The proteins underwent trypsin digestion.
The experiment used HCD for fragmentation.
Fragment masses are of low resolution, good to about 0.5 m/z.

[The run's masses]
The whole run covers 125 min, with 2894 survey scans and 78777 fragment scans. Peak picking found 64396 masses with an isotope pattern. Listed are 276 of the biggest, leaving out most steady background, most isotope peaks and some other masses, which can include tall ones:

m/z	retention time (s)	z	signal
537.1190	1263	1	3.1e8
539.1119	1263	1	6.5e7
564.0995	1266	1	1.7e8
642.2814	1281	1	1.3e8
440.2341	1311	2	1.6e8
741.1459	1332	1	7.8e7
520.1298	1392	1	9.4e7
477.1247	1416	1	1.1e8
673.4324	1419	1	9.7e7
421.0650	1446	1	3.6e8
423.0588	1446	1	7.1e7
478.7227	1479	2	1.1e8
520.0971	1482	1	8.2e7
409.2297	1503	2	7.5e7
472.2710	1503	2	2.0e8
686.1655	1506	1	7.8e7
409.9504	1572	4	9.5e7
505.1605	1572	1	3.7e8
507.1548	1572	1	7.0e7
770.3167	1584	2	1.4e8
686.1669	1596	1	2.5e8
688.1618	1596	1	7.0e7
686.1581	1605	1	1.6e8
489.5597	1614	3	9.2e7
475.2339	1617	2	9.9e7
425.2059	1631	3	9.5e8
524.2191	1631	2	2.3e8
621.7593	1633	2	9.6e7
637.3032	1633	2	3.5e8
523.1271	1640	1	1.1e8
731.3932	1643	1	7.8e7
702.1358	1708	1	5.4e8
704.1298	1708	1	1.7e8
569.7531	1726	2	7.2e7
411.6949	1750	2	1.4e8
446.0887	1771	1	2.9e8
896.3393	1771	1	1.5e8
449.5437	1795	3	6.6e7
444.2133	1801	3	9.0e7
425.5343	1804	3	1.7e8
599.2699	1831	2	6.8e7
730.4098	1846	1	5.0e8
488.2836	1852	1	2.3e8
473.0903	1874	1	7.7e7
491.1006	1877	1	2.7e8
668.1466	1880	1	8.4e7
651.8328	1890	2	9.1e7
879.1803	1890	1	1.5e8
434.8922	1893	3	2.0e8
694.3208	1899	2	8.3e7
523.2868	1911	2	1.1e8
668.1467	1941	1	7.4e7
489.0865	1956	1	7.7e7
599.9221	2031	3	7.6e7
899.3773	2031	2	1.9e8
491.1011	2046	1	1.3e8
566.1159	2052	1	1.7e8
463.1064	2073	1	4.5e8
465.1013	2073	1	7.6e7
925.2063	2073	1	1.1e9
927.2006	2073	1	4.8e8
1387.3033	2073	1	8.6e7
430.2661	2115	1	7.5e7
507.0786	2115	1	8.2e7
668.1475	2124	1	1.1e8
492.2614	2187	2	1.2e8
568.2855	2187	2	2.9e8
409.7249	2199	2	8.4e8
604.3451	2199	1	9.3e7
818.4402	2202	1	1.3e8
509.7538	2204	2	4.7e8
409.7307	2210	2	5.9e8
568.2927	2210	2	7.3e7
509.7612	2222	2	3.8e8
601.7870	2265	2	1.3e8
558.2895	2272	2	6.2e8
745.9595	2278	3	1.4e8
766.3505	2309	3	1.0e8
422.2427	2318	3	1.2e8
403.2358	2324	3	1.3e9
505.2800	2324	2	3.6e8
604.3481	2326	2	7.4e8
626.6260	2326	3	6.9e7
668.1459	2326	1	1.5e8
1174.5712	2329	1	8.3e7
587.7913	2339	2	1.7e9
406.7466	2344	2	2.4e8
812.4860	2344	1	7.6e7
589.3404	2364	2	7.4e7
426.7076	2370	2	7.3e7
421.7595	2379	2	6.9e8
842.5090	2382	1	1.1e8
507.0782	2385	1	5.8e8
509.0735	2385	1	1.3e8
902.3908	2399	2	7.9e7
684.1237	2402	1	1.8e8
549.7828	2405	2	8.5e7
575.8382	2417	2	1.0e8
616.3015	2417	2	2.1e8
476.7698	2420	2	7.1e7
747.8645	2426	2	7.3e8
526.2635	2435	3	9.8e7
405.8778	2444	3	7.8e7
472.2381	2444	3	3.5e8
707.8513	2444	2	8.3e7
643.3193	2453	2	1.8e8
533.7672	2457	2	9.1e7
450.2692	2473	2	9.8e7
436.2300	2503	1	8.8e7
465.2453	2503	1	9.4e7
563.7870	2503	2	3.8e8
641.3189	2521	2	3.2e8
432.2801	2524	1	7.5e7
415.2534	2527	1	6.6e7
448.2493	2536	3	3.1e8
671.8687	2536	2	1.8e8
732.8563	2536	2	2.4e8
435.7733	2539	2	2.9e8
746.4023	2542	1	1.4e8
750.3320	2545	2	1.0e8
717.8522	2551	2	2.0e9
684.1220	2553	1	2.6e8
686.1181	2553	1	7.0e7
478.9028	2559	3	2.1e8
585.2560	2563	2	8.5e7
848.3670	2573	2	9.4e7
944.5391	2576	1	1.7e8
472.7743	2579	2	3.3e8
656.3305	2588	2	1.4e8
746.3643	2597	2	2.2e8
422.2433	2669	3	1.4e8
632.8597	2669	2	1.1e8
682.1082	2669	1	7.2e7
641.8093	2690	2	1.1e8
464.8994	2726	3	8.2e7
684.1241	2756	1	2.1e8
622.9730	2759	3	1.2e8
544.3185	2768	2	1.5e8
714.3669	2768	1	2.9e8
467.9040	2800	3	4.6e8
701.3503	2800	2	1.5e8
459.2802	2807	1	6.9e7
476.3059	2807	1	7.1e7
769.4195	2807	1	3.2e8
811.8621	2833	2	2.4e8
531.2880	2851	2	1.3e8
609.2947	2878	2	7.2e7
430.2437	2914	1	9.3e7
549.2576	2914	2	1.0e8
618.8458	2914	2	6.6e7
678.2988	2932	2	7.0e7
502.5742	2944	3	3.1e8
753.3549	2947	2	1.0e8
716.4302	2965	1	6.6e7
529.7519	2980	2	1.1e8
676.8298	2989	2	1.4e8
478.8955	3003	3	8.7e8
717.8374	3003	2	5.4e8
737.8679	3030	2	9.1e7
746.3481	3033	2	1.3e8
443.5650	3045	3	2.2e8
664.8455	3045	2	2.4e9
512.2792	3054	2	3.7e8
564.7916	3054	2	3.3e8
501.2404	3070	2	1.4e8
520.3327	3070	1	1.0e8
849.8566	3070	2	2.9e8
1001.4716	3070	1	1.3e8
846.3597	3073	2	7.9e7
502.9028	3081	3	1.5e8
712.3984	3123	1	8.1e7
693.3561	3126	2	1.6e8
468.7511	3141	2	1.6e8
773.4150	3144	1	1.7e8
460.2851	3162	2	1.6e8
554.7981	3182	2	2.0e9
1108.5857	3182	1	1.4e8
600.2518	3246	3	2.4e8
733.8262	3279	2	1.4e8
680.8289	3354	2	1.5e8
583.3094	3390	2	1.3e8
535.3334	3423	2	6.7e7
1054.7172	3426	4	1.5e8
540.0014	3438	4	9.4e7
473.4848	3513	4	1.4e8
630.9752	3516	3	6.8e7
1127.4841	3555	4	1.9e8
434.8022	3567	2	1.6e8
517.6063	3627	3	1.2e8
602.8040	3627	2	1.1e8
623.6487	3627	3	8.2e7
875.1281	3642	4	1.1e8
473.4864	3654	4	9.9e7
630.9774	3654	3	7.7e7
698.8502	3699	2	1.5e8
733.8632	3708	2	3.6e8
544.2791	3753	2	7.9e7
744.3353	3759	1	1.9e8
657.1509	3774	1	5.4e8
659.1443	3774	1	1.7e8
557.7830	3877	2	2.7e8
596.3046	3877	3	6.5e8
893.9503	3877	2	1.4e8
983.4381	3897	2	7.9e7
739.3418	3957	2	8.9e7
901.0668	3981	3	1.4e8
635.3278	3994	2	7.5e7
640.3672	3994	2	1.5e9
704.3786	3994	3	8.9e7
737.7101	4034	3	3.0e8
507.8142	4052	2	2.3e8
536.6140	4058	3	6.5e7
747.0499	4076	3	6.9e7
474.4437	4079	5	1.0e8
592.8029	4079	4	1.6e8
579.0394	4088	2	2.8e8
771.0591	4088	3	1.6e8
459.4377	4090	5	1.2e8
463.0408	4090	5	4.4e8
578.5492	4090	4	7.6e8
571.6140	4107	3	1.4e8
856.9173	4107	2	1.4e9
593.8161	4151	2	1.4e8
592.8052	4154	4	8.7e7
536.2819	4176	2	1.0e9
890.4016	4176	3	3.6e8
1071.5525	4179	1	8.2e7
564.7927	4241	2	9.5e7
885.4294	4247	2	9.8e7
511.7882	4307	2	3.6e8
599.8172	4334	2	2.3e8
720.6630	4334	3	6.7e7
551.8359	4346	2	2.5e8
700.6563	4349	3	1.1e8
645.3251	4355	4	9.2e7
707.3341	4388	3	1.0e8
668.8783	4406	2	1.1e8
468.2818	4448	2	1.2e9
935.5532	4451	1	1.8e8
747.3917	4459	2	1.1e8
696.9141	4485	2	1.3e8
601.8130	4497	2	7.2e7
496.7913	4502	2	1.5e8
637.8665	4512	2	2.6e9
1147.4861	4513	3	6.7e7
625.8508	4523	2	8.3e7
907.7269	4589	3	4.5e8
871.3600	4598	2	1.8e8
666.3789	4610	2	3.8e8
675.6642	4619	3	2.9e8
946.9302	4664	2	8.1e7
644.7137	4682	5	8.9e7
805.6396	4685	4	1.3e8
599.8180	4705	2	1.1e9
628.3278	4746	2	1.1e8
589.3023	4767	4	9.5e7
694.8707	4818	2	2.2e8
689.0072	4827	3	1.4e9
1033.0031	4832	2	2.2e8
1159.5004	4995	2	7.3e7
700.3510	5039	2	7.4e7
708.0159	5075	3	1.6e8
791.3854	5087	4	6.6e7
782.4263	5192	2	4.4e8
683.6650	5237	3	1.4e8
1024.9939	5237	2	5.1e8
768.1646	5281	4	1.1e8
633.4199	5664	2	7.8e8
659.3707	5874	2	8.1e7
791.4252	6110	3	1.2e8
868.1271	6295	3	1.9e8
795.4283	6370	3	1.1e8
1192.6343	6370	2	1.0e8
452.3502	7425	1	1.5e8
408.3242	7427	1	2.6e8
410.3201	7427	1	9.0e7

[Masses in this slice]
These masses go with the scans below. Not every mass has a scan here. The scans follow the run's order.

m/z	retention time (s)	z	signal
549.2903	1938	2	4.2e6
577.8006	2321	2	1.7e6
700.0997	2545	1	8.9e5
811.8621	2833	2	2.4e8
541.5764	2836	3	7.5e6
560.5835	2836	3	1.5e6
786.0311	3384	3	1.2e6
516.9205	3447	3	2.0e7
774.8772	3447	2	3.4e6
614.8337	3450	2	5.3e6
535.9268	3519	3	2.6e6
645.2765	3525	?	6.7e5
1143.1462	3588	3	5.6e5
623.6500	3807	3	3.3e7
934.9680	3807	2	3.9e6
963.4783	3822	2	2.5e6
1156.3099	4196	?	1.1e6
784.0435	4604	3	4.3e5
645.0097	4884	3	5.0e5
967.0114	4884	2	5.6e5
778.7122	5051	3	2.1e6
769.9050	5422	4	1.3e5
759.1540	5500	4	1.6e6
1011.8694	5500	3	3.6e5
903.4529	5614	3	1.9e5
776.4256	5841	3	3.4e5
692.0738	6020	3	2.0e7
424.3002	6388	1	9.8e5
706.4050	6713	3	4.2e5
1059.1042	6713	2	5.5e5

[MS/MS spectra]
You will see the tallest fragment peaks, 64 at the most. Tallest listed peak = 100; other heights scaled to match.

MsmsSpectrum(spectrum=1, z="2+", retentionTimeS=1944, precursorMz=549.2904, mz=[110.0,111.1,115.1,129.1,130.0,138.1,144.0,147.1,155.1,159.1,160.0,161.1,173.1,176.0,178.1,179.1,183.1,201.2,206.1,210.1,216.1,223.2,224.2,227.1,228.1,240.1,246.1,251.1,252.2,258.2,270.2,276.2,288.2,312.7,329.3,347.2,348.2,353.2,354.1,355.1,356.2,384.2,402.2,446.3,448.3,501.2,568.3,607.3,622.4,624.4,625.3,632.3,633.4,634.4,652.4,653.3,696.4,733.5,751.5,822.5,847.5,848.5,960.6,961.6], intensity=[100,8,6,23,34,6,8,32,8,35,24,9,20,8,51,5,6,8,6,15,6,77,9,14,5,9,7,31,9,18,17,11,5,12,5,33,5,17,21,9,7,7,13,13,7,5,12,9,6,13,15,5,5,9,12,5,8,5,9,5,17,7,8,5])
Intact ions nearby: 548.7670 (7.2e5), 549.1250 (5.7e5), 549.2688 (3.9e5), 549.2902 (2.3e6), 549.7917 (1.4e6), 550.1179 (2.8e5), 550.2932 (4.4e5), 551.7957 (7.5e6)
Match: HINTWVAEK [high]
Fragment ions:
y(1)-H2O: 129.1
y(1): 147.1
imm W: 159.1
a(2): 223.2
b(2): 251.1
y(2)-H2O: 258.2
y(2): 276.2
y(3)-H2O: 329.3
y(3): 347.2
y(4): 446.3
b(4)-H2O: 448.3
y(5): 632.3
b(5)-H2O: 634.4
b(5): 652.4
b(5) isotope: 653.3
b(6): 751.5
b(7): 822.5
y(7): 847.5
y(7) isotope: 848.5
y(8): 960.6
y(8) isotope: 961.6

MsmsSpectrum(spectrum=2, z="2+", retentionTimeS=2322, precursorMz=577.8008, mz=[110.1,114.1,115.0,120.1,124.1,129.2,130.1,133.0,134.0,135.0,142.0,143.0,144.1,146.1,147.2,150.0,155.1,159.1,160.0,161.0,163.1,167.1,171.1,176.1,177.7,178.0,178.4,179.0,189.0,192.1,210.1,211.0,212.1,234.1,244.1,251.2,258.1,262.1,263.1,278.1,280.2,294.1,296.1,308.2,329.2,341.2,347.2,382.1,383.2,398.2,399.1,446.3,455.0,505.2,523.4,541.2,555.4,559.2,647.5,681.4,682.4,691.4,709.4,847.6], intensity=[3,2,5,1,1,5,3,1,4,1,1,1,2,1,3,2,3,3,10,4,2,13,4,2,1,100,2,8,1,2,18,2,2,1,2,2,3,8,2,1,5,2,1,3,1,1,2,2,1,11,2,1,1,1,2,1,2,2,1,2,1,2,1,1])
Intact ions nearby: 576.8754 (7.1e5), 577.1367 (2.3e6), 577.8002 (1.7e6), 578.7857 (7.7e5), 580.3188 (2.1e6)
Match: (+57.02)-HINTWVAEK [very low] or H(+57.02)INTWVAEK [very low]
The peaks do not settle the modification site.
Fragment ions (best match):
imm H: 110.1
y(1)-H2O: 129.2
y(1): 147.2
imm W: 159.1
a(1): 167.1
y(2)-H2O: 258.1
b(4)^2: 262.1
a(2): 280.2
b(2): 308.2
y(3): 347.2
b(5)-H2O: 691.4

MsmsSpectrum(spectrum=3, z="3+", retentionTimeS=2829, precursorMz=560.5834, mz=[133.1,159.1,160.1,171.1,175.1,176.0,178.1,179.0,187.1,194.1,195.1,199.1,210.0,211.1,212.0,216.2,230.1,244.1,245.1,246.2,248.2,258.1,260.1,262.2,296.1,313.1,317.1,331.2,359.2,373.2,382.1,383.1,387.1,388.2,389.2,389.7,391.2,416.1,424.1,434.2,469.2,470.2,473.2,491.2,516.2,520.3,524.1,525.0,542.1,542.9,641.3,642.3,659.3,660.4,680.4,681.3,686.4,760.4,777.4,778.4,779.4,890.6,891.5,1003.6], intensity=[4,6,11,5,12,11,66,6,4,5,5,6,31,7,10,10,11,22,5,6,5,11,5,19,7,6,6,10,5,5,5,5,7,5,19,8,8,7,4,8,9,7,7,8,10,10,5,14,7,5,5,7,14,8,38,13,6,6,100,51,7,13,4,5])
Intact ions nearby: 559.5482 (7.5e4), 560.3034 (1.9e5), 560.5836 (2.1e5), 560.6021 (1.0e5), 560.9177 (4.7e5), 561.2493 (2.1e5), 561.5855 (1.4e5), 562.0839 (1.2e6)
Match: (+57.02)-GESC(+57.02)SVLLPC(+57.02)EESR [low] or GE(+57.02)SC(+57.02)SVLLPC(+57.02)EESR [very low]
The peaks do not settle the modification site.
Fragment ions (best match):
y(1): 175.1
a(2): 216.2
b(2): 244.1
y(2): 262.2
b(3): 331.2
y(6)^2: 389.2
y(3): 391.2
b(4): 491.2
y(4): 520.3
b(6)-H2O: 659.3
y(5): 680.4
y(5) isotope: 681.3
y(6)-NH3: 760.4
y(6): 777.4
y(6) isotope: 778.4
y(7): 890.6
y(7) isotope: 891.5
y(8): 1003.6

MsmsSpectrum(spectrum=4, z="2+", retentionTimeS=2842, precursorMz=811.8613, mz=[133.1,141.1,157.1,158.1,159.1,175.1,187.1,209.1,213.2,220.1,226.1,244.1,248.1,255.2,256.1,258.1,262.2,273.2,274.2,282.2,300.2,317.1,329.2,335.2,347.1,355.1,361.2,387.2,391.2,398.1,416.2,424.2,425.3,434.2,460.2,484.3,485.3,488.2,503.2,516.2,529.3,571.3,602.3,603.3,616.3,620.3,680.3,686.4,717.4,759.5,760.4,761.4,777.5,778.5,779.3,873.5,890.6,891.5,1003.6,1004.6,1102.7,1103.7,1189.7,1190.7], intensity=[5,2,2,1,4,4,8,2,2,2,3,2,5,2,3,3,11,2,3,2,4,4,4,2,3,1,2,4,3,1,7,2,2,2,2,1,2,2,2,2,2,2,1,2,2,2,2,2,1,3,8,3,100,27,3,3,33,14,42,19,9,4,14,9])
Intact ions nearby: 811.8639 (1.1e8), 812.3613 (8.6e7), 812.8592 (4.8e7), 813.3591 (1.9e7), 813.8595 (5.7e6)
Match: GESC(+57.02)SVLLPC(+57.02)EESR [high]
Fragment ions:
a(2): 159.1
y(1): 175.1
b(2): 187.1
b(3)-H2O: 256.1
y(2): 262.2
b(3): 274.2
y(3): 391.2
b(4)-H2O: 416.2
b(4): 434.2
y(5): 680.3
y(6)-H2O: 759.5
y(6)-NH3: 760.4
y(6)-NH3 isotope: 761.4
y(6): 777.5
y(6) isotope: 778.5
y(7)-NH3: 873.5
y(7): 890.6
y(7) isotope: 891.5
y(8): 1003.6
y(8) isotope: 1004.6
y(9): 1102.7
y(10): 1189.7
y(10) isotope: 1190.7

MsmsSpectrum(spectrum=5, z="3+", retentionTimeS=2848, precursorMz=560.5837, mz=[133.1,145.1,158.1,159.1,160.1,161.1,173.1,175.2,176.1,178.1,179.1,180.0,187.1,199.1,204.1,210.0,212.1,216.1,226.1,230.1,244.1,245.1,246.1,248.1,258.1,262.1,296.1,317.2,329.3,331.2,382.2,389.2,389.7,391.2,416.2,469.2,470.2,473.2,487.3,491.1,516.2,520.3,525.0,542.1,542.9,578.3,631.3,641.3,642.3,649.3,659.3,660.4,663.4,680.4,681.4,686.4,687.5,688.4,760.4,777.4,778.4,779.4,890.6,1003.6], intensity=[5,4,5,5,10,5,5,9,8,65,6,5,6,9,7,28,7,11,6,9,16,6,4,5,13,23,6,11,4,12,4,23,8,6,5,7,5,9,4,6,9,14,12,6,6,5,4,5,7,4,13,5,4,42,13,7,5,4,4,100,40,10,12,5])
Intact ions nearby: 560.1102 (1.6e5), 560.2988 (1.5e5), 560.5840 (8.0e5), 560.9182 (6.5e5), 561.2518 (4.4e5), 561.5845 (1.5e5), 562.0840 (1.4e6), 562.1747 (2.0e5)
Against scan 4, this peptide measures about 57.02 Da heavier. Recurring here: that scan's y(1), y(2), y(3), y(5), y(6), y(7) and y(8). Shifted by that mass: scan 4's b(2) to 244.1, b(3) to 331.2, b(4) to 491.1.
Match: (+57.02)-GESC(+57.02)SVLLPC(+57.02)EESR [medium] or GE(+57.02)SC(+57.02)SVLLPC(+57.02)EESR [very low]
The peaks do not settle the modification site.
Fragment ions (best match):
y(1)-NH3: 158.1
y(1): 175.2
a(2): 216.1
b(2)-H2O: 226.1
b(2): 244.1
y(2): 262.1
b(3): 331.2
y(6)^2: 389.2
y(3): 391.2
b(4)-H2O: 473.2
b(4): 491.1
y(4): 520.3
b(5): 578.3
a(6): 649.3
b(6)-H2O: 659.3
b(6)-H2O isotope: 660.4
y(5)-NH3: 663.4
y(5): 680.4
y(5) isotope: 681.4
y(6)-NH3: 760.4
y(6): 777.4
y(6) isotope: 778.4
y(7): 890.6
y(8): 1003.6

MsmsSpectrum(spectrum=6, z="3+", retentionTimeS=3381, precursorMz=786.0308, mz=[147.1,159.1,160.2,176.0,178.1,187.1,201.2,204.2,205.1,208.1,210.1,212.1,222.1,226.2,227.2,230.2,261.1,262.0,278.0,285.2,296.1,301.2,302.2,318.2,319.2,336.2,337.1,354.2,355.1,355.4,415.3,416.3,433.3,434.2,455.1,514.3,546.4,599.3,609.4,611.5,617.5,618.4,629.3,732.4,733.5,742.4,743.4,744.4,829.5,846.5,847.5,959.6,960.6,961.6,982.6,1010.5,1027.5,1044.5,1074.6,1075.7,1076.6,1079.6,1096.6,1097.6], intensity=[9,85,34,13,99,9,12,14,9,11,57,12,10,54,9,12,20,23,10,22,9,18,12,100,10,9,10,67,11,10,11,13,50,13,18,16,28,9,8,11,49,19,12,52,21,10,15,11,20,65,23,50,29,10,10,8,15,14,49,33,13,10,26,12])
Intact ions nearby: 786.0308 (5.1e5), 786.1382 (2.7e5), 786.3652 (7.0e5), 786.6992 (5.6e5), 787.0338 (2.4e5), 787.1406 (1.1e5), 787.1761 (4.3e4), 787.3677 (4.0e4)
Match: PKQPGTSGNDNWDLNDALDGGGK [high]
Fragment ions:
y(1): 147.1
imm W: 159.1
b(3)^2: 178.1
y(2): 204.2
b(2): 226.2
y(4): 318.2
b(3)-H2O: 336.2
b(3): 354.2
b(3) isotope: 355.1
y(5)-H2O: 415.3
y(5)-NH3: 416.3
y(5): 433.3
y(5) isotope: 434.2
y(6): 546.4
b(6): 609.4
y(7): 617.5
y(7) isotope: 618.4
y(8): 732.4
y(8) isotope: 733.5
y(9)-NH3: 829.5
y(9): 846.5
y(9) isotope: 847.5
y(10): 959.6
y(10) isotope: 960.6
b(10): 982.6
y(11): 1074.6
y(11) isotope: 1075.7
b(11): 1096.6
b(11) isotope: 1097.6

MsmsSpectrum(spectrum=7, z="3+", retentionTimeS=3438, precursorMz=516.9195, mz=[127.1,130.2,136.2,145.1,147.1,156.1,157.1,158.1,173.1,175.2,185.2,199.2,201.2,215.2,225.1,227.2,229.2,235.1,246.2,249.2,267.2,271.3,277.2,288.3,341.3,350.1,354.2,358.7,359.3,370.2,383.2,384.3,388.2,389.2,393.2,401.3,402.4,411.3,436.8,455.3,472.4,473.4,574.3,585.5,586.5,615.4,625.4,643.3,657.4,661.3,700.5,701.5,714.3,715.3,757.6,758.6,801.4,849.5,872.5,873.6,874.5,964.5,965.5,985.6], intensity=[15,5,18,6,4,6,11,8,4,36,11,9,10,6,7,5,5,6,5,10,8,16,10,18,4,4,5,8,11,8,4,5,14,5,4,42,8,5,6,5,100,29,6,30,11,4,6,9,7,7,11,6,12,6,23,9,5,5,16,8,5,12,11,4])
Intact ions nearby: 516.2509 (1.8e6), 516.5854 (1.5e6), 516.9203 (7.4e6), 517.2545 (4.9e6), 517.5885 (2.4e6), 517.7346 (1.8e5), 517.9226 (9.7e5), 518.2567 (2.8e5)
Match: YSHEGSMGDIALLR [high]
Fragment ions:
imm Y: 136.2
y(1)-H2O: 157.1
y(1): 175.2
y(3)^2: 201.2
y(2)-NH3: 271.3
y(2): 288.3
b(3)-H2O: 370.2
y(3)-NH3: 384.3
b(3): 388.2
b(3) isotope: 389.2
y(3): 401.3
y(3) isotope: 402.4
y(4)-NH3: 455.3
y(4): 472.4
y(4) isotope: 473.4
b(5): 574.3
y(5): 585.5
y(5) isotope: 586.5
b(6)-H2O: 643.3
b(6): 661.3
y(6): 700.5
y(6) isotope: 701.5
y(7): 757.6
y(7) isotope: 758.6
b(8): 849.5
b(9): 964.5

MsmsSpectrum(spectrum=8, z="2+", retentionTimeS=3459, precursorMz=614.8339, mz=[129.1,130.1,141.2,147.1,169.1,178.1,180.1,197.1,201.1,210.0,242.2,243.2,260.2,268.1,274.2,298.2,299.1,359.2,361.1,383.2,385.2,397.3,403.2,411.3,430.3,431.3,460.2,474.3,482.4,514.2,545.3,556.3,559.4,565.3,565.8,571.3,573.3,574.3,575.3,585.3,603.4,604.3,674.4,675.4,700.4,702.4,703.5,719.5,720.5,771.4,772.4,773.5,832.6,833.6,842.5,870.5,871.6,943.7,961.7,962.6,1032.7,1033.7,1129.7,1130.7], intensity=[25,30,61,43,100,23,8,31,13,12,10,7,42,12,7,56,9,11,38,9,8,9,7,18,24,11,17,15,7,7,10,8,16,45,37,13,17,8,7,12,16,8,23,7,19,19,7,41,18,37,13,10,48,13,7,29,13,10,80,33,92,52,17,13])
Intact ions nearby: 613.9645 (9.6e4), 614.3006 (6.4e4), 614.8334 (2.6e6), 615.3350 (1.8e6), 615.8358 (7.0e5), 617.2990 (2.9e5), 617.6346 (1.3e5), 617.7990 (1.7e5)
Match: VPAELC(+57.02)EAVLK [high]
Fragment ions:
y(1)-H2O: 129.1
y(1): 147.1
a(2): 169.1
b(2)-NH3: 180.1
b(2): 197.1
y(2)-H2O: 242.2
y(2): 260.2
b(3): 268.1
y(3): 359.2
b(4): 397.3
y(4): 430.3
a(5): 482.4
y(10)-H2O^2: 556.3
y(5): 559.4
y(10)^2: 565.3
y(6)-NH3: 702.4
y(6)-NH3 isotope: 703.5
y(6): 719.5
y(6) isotope: 720.5
y(7): 832.6
y(7) isotope: 833.6
a(8): 842.5
b(8): 870.5
b(8) isotope: 871.6
y(8)-H2O: 943.7
y(8): 961.7
y(8) isotope: 962.6
y(9): 1032.7
y(9) isotope: 1033.7
y(10): 1129.7
y(10) isotope: 1130.7

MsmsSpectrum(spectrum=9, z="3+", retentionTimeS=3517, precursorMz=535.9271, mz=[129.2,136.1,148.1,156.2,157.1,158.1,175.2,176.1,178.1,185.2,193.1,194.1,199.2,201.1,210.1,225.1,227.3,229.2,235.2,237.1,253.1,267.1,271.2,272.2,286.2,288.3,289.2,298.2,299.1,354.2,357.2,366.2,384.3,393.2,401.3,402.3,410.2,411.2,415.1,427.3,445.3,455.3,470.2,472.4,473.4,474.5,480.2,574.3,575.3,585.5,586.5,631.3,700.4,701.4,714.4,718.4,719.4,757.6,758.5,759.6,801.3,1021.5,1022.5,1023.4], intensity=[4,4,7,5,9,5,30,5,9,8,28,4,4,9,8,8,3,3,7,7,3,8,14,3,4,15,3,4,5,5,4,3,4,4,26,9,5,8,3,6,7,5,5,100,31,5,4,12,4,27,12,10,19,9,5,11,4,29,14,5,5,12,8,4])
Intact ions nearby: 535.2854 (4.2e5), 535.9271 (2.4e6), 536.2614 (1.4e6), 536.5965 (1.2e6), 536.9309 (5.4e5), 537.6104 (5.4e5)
Against scan 7, the neutral mass is about 57.02 Da heavier. Recurring here: that scan's y(1), y(2), y(3), y(3)^2, y(4), y(5), y(6) and y(7). Moved by the same mass: scan 7's b(5) to 631.3, b(6) to 718.4, b(9) to 1021.5.
Match: (+57.02)-YSHEGSMGDIALLR [low] or YSH(+57.02)EGSMGDIALLR [very low]
The peaks do not settle the modification site.
Fragment ions (best match):
imm Y: 136.1
y(1)-H2O: 157.1
y(1): 175.2
a(1): 193.1
y(3)^2: 201.1
y(2)-NH3: 271.2
y(2): 288.3
y(3): 401.3
y(3) isotope: 402.3
b(3)-H2O: 427.3
y(4)-NH3: 455.3
y(4): 472.4
y(4) isotope: 473.4
b(4): 574.3
b(4) isotope: 575.3
y(5): 585.5
y(5) isotope: 586.5
b(5): 631.3
y(6): 700.4
y(6) isotope: 701.4
b(6): 718.4
b(6) isotope: 719.4
y(7): 757.6
y(7) isotope: 758.5
b(9): 1021.5
b(9) isotope: 1022.5

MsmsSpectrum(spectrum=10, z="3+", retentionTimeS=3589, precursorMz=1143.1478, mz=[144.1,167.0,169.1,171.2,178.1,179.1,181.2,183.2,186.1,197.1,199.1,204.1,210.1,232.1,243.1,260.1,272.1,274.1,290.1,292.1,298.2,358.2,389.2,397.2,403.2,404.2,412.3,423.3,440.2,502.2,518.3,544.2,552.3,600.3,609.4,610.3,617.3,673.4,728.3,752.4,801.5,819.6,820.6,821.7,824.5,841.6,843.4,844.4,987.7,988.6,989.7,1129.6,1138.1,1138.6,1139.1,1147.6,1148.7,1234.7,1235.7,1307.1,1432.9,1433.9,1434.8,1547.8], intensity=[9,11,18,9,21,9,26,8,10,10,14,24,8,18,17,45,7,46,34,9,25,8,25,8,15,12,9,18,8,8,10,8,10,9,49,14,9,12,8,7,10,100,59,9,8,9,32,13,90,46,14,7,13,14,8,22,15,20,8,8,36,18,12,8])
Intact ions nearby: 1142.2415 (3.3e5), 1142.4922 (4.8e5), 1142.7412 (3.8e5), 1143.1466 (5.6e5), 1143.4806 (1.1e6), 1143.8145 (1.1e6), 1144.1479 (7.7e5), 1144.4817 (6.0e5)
Match: LDC(+57.02)ESESEDQNKGGSESDELANGEVGGDRSEK [low]
Fragment ions:
y(4)^2 or b(4)^2: 260.1
b(3): 389.2
y(4)-NH3: 502.2
b(4): 518.3
y(5)-NH3: 617.3
y(6)-H2O: 673.4
y(11)-H2O: 1129.6
y(11): 1147.6
y(11) isotope: 1148.7

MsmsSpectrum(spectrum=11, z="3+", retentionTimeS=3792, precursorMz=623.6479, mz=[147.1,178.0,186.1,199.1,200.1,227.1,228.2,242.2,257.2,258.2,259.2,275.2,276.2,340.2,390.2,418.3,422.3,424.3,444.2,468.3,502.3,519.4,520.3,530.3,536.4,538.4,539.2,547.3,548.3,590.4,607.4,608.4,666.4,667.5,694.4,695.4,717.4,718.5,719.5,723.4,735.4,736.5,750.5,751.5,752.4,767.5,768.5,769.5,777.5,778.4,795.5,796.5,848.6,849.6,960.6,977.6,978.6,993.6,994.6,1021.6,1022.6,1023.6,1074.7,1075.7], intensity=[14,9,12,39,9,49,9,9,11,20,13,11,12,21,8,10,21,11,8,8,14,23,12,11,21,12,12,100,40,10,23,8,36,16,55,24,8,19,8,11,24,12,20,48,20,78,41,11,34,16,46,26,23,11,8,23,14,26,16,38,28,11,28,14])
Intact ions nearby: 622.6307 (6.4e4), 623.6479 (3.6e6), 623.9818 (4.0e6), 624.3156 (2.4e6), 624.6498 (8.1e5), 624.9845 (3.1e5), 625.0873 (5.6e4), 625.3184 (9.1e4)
Match: RFGGEFTPELQANFQK [high]
Fragment ions:
y(1): 147.1
y(2): 275.2
a(2): 276.2
b(4): 418.3
y(3): 422.3
b(9)-H2O^2: 502.3
y(4)-NH3 or a(5): 519.4
b(5)-NH3: 530.3
y(4): 536.4
b(5): 547.3
b(5) isotope: 548.3
y(5)-NH3: 590.4
y(5): 607.4
y(5) isotope: 608.4
a(6): 666.4
b(6): 694.4
b(6) isotope: 695.4
y(6)-H2O or y(12)-H2O^2: 717.4
y(6)-NH3: 718.5
y(6)-NH3 isotope: 719.5
y(6): 735.4
y(6) isotope: 736.5
b(7)-H2O: 777.5
b(7): 795.5
b(7) isotope: 796.5
y(7): 848.6
y(7) isotope: 849.6
y(8)-NH3: 960.6
y(8): 977.6
y(8) isotope: 978.6
b(9): 1021.6
b(9) isotope: 1022.6
y(9): 1074.7
y(9) isotope: 1075.7

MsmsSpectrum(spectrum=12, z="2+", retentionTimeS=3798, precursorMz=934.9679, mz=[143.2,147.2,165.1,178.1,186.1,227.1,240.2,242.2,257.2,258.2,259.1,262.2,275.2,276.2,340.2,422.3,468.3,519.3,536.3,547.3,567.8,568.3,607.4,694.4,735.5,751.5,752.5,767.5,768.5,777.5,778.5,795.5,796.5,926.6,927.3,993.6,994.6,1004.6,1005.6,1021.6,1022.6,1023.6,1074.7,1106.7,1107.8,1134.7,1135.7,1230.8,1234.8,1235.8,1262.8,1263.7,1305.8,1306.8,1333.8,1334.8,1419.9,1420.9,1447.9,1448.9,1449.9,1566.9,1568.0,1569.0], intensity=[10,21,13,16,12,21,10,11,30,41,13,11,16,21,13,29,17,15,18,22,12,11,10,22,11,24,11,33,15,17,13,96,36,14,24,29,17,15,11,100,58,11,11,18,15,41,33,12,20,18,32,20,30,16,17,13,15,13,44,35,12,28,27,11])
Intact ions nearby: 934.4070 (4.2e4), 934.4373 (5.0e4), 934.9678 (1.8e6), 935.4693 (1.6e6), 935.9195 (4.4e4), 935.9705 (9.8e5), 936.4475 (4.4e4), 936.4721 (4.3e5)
The same neutral mass as scan 11, at another charge and at about the same time. Shared peaks include that scan's b(9), y(1), y(2), y(3), y(4), y(5), y(6) and y(9).
Match: RFGGEFTPELQANFQK [high]
Fragment ions:
y(1): 147.2
y(2)-H2O: 257.2
y(2): 275.2
a(2): 276.2
y(3): 422.3
a(5) or y(4)-NH3: 519.3
y(4): 536.3
b(5): 547.3
y(5): 607.4
b(6): 694.4
y(6): 735.5
a(7): 767.5
b(7)-H2O: 777.5
b(7): 795.5
b(7) isotope: 796.5
a(9): 993.6
b(9)-NH3: 1004.6
b(9)-NH3 isotope: 1005.6
b(9): 1021.6
b(9) isotope: 1022.6
y(9): 1074.7
a(10): 1106.7
b(10): 1134.7
b(10) isotope: 1135.7
a(11): 1234.8
b(11): 1262.8
b(11) isotope: 1263.7
y(11)-NH3 or a(12): 1305.8
b(12): 1333.8
b(12) isotope: 1334.8
b(13): 1447.9
b(13) isotope: 1448.9
a(14): 1566.9

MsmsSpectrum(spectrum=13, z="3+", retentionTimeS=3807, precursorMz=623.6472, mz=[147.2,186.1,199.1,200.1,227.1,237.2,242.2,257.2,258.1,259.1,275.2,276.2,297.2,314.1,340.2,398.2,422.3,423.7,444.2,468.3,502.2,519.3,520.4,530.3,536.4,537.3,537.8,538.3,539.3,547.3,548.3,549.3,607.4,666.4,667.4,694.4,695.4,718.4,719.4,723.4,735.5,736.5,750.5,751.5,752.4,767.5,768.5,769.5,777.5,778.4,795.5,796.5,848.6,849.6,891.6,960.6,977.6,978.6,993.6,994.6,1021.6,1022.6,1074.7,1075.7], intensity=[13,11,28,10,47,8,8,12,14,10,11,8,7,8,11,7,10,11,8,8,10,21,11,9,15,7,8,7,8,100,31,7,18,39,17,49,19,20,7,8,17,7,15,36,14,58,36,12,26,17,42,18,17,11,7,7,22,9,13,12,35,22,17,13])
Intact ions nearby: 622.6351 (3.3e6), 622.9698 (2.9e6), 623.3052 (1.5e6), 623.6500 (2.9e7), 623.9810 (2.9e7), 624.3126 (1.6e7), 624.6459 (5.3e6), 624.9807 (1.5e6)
Same neutral mass as scan 12, at another charge and at about the same time. Recurring here: that scan's b(9), y(1), y(2), y(3), y(4), y(5), y(6) and y(9).
Match: RFGGEFTPELQANFQK [high]
Fragment ions:
y(1): 147.2
y(2)-H2O: 257.2
y(2): 275.2
b(7)^2: 398.2
y(3): 422.3
y(4)-NH3 or a(5): 519.3
b(5)-NH3: 530.3
y(4): 536.4
y(9)^2: 537.8
b(5): 547.3
b(5) isotope: 548.3
y(5): 607.4
a(6): 666.4
b(6): 694.4
b(6) isotope: 695.4
y(6)-NH3: 718.4
y(6)-NH3 isotope: 719.4
y(6): 735.5
y(6) isotope: 736.5
a(7): 767.5
b(7)-H2O: 777.5
b(7): 795.5
b(7) isotope: 796.5
y(7): 848.6
y(7) isotope: 849.6
y(8)-NH3: 960.6
y(8): 977.6
y(8) isotope: 978.6
b(9): 1021.6
b(9) isotope: 1022.6
y(9): 1074.7
y(9) isotope: 1075.7

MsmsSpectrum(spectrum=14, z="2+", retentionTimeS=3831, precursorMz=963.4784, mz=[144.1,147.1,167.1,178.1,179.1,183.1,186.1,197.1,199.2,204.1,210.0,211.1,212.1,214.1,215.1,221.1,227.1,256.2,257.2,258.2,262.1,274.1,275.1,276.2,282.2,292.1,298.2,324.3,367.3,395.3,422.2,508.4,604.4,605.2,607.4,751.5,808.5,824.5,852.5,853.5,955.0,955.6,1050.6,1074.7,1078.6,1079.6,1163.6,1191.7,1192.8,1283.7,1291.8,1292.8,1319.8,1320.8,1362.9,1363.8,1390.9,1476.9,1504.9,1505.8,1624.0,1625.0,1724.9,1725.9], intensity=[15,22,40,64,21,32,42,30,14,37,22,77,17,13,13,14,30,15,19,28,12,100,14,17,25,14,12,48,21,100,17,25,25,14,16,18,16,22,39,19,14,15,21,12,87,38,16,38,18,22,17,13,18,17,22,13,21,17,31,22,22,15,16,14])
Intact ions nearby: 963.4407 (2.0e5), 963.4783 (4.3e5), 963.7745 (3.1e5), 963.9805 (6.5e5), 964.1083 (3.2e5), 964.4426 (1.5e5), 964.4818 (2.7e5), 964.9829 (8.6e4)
Compared with scan 11, the neutral mass is about 57.02 Da heavier. Shared peaks include that scan's y(1), y(3), y(5) and y(9). Shifted by that mass: scan 11's b(5) to 604.4, b(6) to 751.5, b(7) to 852.5, b(9) to 1078.6.
Match: (+57.02)-RFGGEFTPELQANFQK [medium]
Fragment ions:
y(1): 147.1
a(1): 186.1
b(1): 214.1
y(2)-H2O: 257.2
y(2)-NH3: 258.2
y(3): 422.2
b(5): 604.4
y(5): 607.4
b(6): 751.5
a(7): 824.5
b(7): 852.5
b(7) isotope: 853.5
a(9): 1050.6
y(9): 1074.7
b(9): 1078.6
b(9) isotope: 1079.6
b(10): 1191.7
b(10) isotope: 1192.8
a(11): 1291.8
b(11): 1319.8
b(11) isotope: 1320.8
b(12): 1390.9
b(13): 1504.9
b(13) isotope: 1505.8

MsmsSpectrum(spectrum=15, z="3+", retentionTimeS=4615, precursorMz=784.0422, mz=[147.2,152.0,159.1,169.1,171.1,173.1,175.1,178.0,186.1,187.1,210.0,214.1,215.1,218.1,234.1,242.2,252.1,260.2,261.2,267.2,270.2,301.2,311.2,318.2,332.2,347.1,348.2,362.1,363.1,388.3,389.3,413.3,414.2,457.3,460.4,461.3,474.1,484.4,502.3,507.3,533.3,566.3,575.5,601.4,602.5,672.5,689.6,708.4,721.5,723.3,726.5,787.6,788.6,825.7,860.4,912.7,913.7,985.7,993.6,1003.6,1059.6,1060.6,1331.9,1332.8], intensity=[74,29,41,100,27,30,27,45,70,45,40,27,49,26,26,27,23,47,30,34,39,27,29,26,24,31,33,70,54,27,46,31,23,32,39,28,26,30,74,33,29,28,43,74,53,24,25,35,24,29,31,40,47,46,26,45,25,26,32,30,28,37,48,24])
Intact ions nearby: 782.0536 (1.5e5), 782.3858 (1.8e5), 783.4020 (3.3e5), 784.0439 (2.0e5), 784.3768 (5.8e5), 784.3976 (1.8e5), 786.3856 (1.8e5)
Match: GQPATM(+15.99)GC(+57.02)SISNAFSHIDISLK [high]
Fragment ions:
y(1): 147.2
b(2): 186.1
y(2)-H2O: 242.2
y(2): 260.2
y(3): 347.1
y(7)^2: 413.3
y(4): 460.4
y(10)^2: 566.3
y(5): 575.5
y(13)^2: 723.3
y(7): 825.7
y(8): 912.7
y(8) isotope: 913.7
y(9): 1059.6
y(12): 1331.9
y(12) isotope: 1332.8

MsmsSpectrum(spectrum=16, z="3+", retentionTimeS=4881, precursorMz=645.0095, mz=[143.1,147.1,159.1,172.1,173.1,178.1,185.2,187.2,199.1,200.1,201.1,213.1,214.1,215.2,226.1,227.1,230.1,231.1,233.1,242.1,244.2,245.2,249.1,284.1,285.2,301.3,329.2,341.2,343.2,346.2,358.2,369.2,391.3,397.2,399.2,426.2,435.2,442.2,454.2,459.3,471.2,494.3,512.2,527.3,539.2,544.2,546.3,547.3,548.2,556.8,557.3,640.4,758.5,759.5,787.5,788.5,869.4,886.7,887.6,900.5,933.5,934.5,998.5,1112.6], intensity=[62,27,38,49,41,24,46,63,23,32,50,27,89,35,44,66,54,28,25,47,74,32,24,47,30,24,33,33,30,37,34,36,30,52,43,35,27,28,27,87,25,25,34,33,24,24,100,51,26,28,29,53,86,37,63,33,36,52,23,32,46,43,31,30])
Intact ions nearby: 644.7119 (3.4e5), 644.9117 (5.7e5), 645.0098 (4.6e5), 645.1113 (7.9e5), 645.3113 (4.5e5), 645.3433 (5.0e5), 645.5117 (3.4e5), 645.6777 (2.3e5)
Match: AAAVSSGFDGAIQLVSLNGR [fairly high]
Fragment ions:
b(2): 143.1
b(3): 214.1
y(3): 346.2
y(4)-NH3: 442.2
y(4): 459.3
b(7): 544.2
y(5): 546.3
y(7): 758.5
y(7) isotope: 759.5

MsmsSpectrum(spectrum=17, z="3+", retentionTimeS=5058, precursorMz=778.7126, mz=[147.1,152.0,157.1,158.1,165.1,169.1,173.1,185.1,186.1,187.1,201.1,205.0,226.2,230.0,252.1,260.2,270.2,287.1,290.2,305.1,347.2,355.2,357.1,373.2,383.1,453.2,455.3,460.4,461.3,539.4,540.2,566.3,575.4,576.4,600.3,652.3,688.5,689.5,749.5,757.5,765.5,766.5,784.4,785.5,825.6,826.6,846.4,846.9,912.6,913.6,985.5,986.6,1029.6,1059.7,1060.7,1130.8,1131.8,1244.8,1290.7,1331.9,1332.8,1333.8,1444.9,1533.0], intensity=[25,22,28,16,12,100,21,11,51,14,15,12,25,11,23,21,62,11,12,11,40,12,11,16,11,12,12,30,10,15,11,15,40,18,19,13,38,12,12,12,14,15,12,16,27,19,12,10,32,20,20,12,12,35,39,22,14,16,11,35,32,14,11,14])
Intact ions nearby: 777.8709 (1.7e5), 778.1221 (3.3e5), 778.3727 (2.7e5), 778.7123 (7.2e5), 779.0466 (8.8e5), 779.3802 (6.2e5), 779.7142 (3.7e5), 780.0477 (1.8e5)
Relative to scan 15, this peptide measures about 15.99 Da lighter. The peaks in common include that scan's y(2), y(3), y(4), y(5), y(7), y(8), y(9) and y(12).
Match: GQPATMGC(+57.02)SISNAFSHIDISLK [high]
Fragment ions:
y(1): 147.1
b(2)-NH3: 169.1
b(2): 186.1
y(2): 260.2
y(3): 347.2
b(5): 455.3
y(4): 460.4
y(4) isotope: 461.3
y(5): 575.4
y(5) isotope: 576.4
y(6): 688.5
y(6) isotope: 689.5
y(14)-H2O^2: 757.5
y(14)^2: 766.5
y(7): 825.6
y(15)^2: 846.4
y(8): 912.6
y(8) isotope: 913.6
b(10)-H2O or b(19)-H2O^2: 985.5
y(9): 1059.7
y(10): 1130.8
y(10) isotope: 1131.8
y(11): 1244.8
y(12): 1331.9
y(12) isotope: 1332.8
y(13): 1444.9

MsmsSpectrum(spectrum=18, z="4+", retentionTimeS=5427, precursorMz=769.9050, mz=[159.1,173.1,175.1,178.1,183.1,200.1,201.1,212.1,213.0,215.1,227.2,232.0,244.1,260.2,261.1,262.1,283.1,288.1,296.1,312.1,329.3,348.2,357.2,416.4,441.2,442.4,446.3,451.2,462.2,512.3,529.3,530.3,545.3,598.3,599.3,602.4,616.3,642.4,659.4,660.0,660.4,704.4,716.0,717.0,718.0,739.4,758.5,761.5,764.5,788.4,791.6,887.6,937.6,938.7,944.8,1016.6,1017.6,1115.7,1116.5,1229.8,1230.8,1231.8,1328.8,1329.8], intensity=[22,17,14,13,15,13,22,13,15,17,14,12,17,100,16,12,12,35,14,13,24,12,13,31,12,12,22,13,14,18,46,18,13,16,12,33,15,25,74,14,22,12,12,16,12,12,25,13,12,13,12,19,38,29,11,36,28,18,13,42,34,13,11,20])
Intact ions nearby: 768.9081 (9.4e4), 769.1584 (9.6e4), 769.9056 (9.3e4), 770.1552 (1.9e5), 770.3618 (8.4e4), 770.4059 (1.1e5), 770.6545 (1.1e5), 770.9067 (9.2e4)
Match: (+43.01)-MLSAEEKASVLSLFAKVNVEEVGGEALGR [fairly high]
Fragment ions:
b(1): 175.1
a(2): 260.2
b(2): 288.1
b(3)-H2O: 357.2
y(4): 416.4
b(4): 446.3
y(5) or b(10)^2: 545.3
y(6): 602.4
y(7)-NH3: 642.4
y(7): 659.4
b(6): 704.4
y(8): 758.5
y(15)^2: 764.5
y(9): 887.6
y(10): 1016.6
y(10) isotope: 1017.6
y(11): 1115.7
y(11) isotope: 1116.5
y(12): 1229.8
y(12) isotope: 1230.8
y(13): 1328.8

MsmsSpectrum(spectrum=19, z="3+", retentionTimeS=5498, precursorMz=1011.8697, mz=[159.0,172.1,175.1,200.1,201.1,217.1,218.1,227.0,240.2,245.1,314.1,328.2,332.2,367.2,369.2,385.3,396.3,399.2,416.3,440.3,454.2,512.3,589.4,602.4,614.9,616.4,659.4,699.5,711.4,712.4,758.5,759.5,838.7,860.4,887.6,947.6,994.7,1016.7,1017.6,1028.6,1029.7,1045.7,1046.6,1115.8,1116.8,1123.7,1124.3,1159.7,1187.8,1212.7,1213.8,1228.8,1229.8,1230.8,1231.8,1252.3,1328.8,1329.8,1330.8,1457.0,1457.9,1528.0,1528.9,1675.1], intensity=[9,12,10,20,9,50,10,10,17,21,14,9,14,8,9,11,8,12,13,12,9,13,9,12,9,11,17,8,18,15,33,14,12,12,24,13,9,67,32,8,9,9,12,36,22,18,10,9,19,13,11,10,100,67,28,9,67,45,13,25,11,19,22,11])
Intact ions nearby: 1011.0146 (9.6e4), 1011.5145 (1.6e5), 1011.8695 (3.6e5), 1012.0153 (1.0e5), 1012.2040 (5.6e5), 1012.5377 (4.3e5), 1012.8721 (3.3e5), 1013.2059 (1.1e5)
Compared with scan 18, the neutral mass is about 43.00 Da lighter. Shared peaks include scan 18's y(6), y(7), y(8), y(9), y(10), y(11), y(12) and y(13).
Match: MLSAEEKASVLSLFAKVNVEEVGGEALGR [high]
Fragment ions:
y(1): 175.1
b(3): 332.2
b(4)-H2O: 385.3
y(4): 416.3
y(6): 602.4
y(7): 659.4
y(8): 758.5
y(8) isotope: 759.5
b(8): 860.4
y(9): 887.6
b(9): 947.6
y(19)^2: 994.7
y(10): 1016.7
y(10) isotope: 1017.6
b(10)-H2O: 1028.6
b(10)-NH3: 1029.7
b(10): 1046.6
y(11): 1115.8
y(11) isotope: 1116.8
b(11): 1159.7
y(12)-NH3: 1212.7
y(12)-NH3 isotope: 1213.8
b(12)-H2O: 1228.8
y(12): 1229.8
y(12) isotope: 1230.8
y(13): 1328.8
y(13) isotope: 1329.8
y(14): 1457.0
y(14) isotope: 1457.9
y(15): 1528.0
y(15) isotope: 1528.9
y(16): 1675.1

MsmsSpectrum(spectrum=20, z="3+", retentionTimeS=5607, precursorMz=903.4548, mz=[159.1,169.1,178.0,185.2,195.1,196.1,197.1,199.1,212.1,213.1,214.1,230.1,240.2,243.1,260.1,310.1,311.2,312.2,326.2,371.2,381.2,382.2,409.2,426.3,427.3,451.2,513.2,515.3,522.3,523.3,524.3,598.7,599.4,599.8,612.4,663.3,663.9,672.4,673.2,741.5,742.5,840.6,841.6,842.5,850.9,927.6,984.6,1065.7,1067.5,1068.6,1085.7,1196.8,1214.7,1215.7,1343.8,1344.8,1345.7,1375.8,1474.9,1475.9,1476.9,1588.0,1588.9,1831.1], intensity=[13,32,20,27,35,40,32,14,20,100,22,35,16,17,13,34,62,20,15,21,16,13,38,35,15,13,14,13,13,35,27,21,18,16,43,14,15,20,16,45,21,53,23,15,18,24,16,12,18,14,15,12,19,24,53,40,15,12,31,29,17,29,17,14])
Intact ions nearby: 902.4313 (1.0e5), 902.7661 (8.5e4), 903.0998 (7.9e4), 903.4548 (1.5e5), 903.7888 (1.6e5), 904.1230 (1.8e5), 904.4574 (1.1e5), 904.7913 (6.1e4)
Match: IVYHVEVSGTEEMLLEQLPDPVNP [high]
Fragment ions:
a(2): 185.2
b(2)-H2O: 195.1
y(2)-H2O: 212.1
b(2): 213.1
y(2): 230.1
y(3)-H2O: 311.2
b(6)^2: 371.2
y(4): 426.3
b(4): 513.2
y(5)-H2O: 523.3
b(5): 612.4
b(12)-H2O^2: 663.3
b(12)^2: 672.4
b(6): 741.5
b(6) isotope: 742.5
b(7): 840.6
b(7) isotope: 841.6
b(15)^2: 850.9
b(8): 927.6
b(9): 984.6
b(10)-H2O: 1067.5
b(10)-H2O isotope: 1068.6
b(10): 1085.7
b(11)-H2O: 1196.8
b(11): 1214.7
b(12): 1343.8
b(12) isotope: 1344.8
b(13): 1474.9
b(13) isotope: 1475.9
b(14): 1588.0
b(14) isotope: 1588.9

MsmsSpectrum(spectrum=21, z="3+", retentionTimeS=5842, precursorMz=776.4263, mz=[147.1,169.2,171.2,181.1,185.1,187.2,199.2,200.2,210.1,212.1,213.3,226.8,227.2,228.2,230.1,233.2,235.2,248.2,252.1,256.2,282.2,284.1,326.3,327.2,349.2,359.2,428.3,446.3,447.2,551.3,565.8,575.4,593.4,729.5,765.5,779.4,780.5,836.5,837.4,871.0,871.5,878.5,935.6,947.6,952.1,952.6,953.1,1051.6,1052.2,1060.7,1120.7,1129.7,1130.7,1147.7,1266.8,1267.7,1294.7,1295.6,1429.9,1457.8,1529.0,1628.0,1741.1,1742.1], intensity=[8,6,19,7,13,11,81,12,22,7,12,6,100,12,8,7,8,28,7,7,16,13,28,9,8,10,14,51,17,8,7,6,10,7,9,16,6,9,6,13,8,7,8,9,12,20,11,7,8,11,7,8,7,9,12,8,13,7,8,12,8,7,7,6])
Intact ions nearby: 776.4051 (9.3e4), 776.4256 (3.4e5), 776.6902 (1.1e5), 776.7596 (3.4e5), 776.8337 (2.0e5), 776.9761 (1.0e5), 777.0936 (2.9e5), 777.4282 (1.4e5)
Match: none found

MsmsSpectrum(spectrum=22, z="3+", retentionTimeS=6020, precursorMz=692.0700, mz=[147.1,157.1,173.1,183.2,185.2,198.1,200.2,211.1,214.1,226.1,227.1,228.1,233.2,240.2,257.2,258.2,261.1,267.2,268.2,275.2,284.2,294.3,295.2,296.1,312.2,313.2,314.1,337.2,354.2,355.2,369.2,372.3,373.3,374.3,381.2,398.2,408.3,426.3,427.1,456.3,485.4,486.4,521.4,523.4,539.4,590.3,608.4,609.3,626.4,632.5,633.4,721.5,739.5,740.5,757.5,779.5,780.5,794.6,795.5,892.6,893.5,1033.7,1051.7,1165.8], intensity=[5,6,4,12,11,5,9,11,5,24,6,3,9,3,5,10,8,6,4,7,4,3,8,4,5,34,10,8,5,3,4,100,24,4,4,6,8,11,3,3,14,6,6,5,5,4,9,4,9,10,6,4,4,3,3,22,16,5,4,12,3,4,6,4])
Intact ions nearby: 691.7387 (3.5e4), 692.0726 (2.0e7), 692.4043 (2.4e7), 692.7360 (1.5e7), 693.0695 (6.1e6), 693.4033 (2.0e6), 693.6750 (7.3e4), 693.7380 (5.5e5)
Match: IAQLPLTGSTSIIFFLPQK [high]
Fragment ions:
y(1): 147.1
b(2): 185.2
y(2)-NH3: 258.2
y(2): 275.2
b(3)-H2O: 295.2
b(3): 313.2
y(3)-H2O: 354.2
y(3): 372.3
y(3) isotope: 373.3
b(4)-H2O: 408.3
b(4): 426.3
b(4) isotope: 427.1
y(4): 485.4
y(4) isotope: 486.4
b(5): 523.4
a(6): 608.4
y(5): 632.5
y(6): 779.5
b(8): 794.6
y(7): 892.6
y(7) isotope: 893.5
b(11)-H2O: 1051.7

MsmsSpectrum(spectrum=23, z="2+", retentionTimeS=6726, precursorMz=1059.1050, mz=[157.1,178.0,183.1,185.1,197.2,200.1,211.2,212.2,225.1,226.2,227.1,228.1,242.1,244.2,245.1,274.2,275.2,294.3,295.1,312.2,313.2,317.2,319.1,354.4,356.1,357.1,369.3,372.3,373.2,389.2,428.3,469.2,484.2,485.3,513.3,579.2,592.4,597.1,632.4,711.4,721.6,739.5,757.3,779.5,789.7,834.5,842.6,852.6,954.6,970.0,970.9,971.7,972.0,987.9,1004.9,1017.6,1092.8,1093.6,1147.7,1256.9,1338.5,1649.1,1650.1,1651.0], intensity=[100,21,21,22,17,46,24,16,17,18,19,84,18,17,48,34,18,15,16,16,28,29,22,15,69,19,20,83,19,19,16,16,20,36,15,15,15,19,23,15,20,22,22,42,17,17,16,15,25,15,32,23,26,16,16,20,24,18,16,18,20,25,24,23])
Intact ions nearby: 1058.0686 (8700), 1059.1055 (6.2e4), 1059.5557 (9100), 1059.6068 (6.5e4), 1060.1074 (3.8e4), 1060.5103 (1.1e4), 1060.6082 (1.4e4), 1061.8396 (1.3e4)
Relative to scan 22, the neutral mass is about 43.01 Da heavier. Shared peaks include scan 22's y(3), y(4), y(5) and y(6). Shifted by that mass: scan 22's b(2) to 228.1, b(3) to 356.1, b(4) to 469.2.
Match: (+43.01)-IAQLPLTGSTSIIFFLPQK [fairly high]
Fragment ions:
b(1): 157.1
a(2): 200.1
b(2): 228.1
b(3): 356.1
b(3) isotope: 357.1
y(3): 372.3
y(3) isotope: 373.2
b(4): 469.2
y(4): 485.3
y(5): 632.4
y(6): 779.5
y(9): 1092.8
y(9) isotope: 1093.6
y(15): 1649.1
y(15) isotope: 1650.1

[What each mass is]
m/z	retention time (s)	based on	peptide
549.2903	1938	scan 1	HINTWVAEK
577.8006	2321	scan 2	(+57.02)-HINTWVAEK (only a guess)
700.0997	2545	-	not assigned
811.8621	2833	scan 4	GESC(+57.02)SVLLPC(+57.02)EESR
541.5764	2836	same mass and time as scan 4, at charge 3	GESC(+57.02)SVLLPC(+57.02)EESR
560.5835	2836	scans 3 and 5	(+57.02)-GESC(+57.02)SVLLPC(+57.02)EESR (uncertain)
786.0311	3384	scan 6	PKQPGTSGNDNWDLNDALDGGGK
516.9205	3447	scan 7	YSHEGSMGDIALLR
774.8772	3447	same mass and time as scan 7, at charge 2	YSHEGSMGDIALLR
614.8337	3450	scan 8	VPAELC(+57.02)EAVLK
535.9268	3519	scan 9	(+57.02)-YSHEGSMGDIALLR (uncertain)
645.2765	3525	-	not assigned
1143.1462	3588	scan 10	LDC(+57.02)ESESEDQNKGGSESDELANGEVGGDRSEK (uncertain)
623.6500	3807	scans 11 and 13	RFGGEFTPELQANFQK
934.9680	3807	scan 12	RFGGEFTPELQANFQK
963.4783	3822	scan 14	(+57.02)-RFGGEFTPELQANFQK (uncertain)
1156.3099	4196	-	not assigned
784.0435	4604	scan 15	GQPATM(+15.99)GC(+57.02)SISNAFSHIDISLK
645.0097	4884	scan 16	AAAVSSGFDGAIQLVSLNGR
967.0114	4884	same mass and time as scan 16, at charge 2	AAAVSSGFDGAIQLVSLNGR
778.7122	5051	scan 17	GQPATMGC(+57.02)SISNAFSHIDISLK
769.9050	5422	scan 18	(+43.01)-MLSAEEKASVLSLFAKVNVEEVGGEALGR
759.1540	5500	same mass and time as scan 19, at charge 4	MLSAEEKASVLSLFAKVNVEEVGGEALGR
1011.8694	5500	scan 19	MLSAEEKASVLSLFAKVNVEEVGGEALGR
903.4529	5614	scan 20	IVYHVEVSGTEEMLLEQLPDPVNP
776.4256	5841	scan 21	not assigned
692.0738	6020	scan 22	IAQLPLTGSTSIIFFLPQK
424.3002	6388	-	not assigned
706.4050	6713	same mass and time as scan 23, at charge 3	(+43.01)-IAQLPLTGSTSIIFFLPQK
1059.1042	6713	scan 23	(+43.01)-IAQLPLTGSTSIIFFLPQK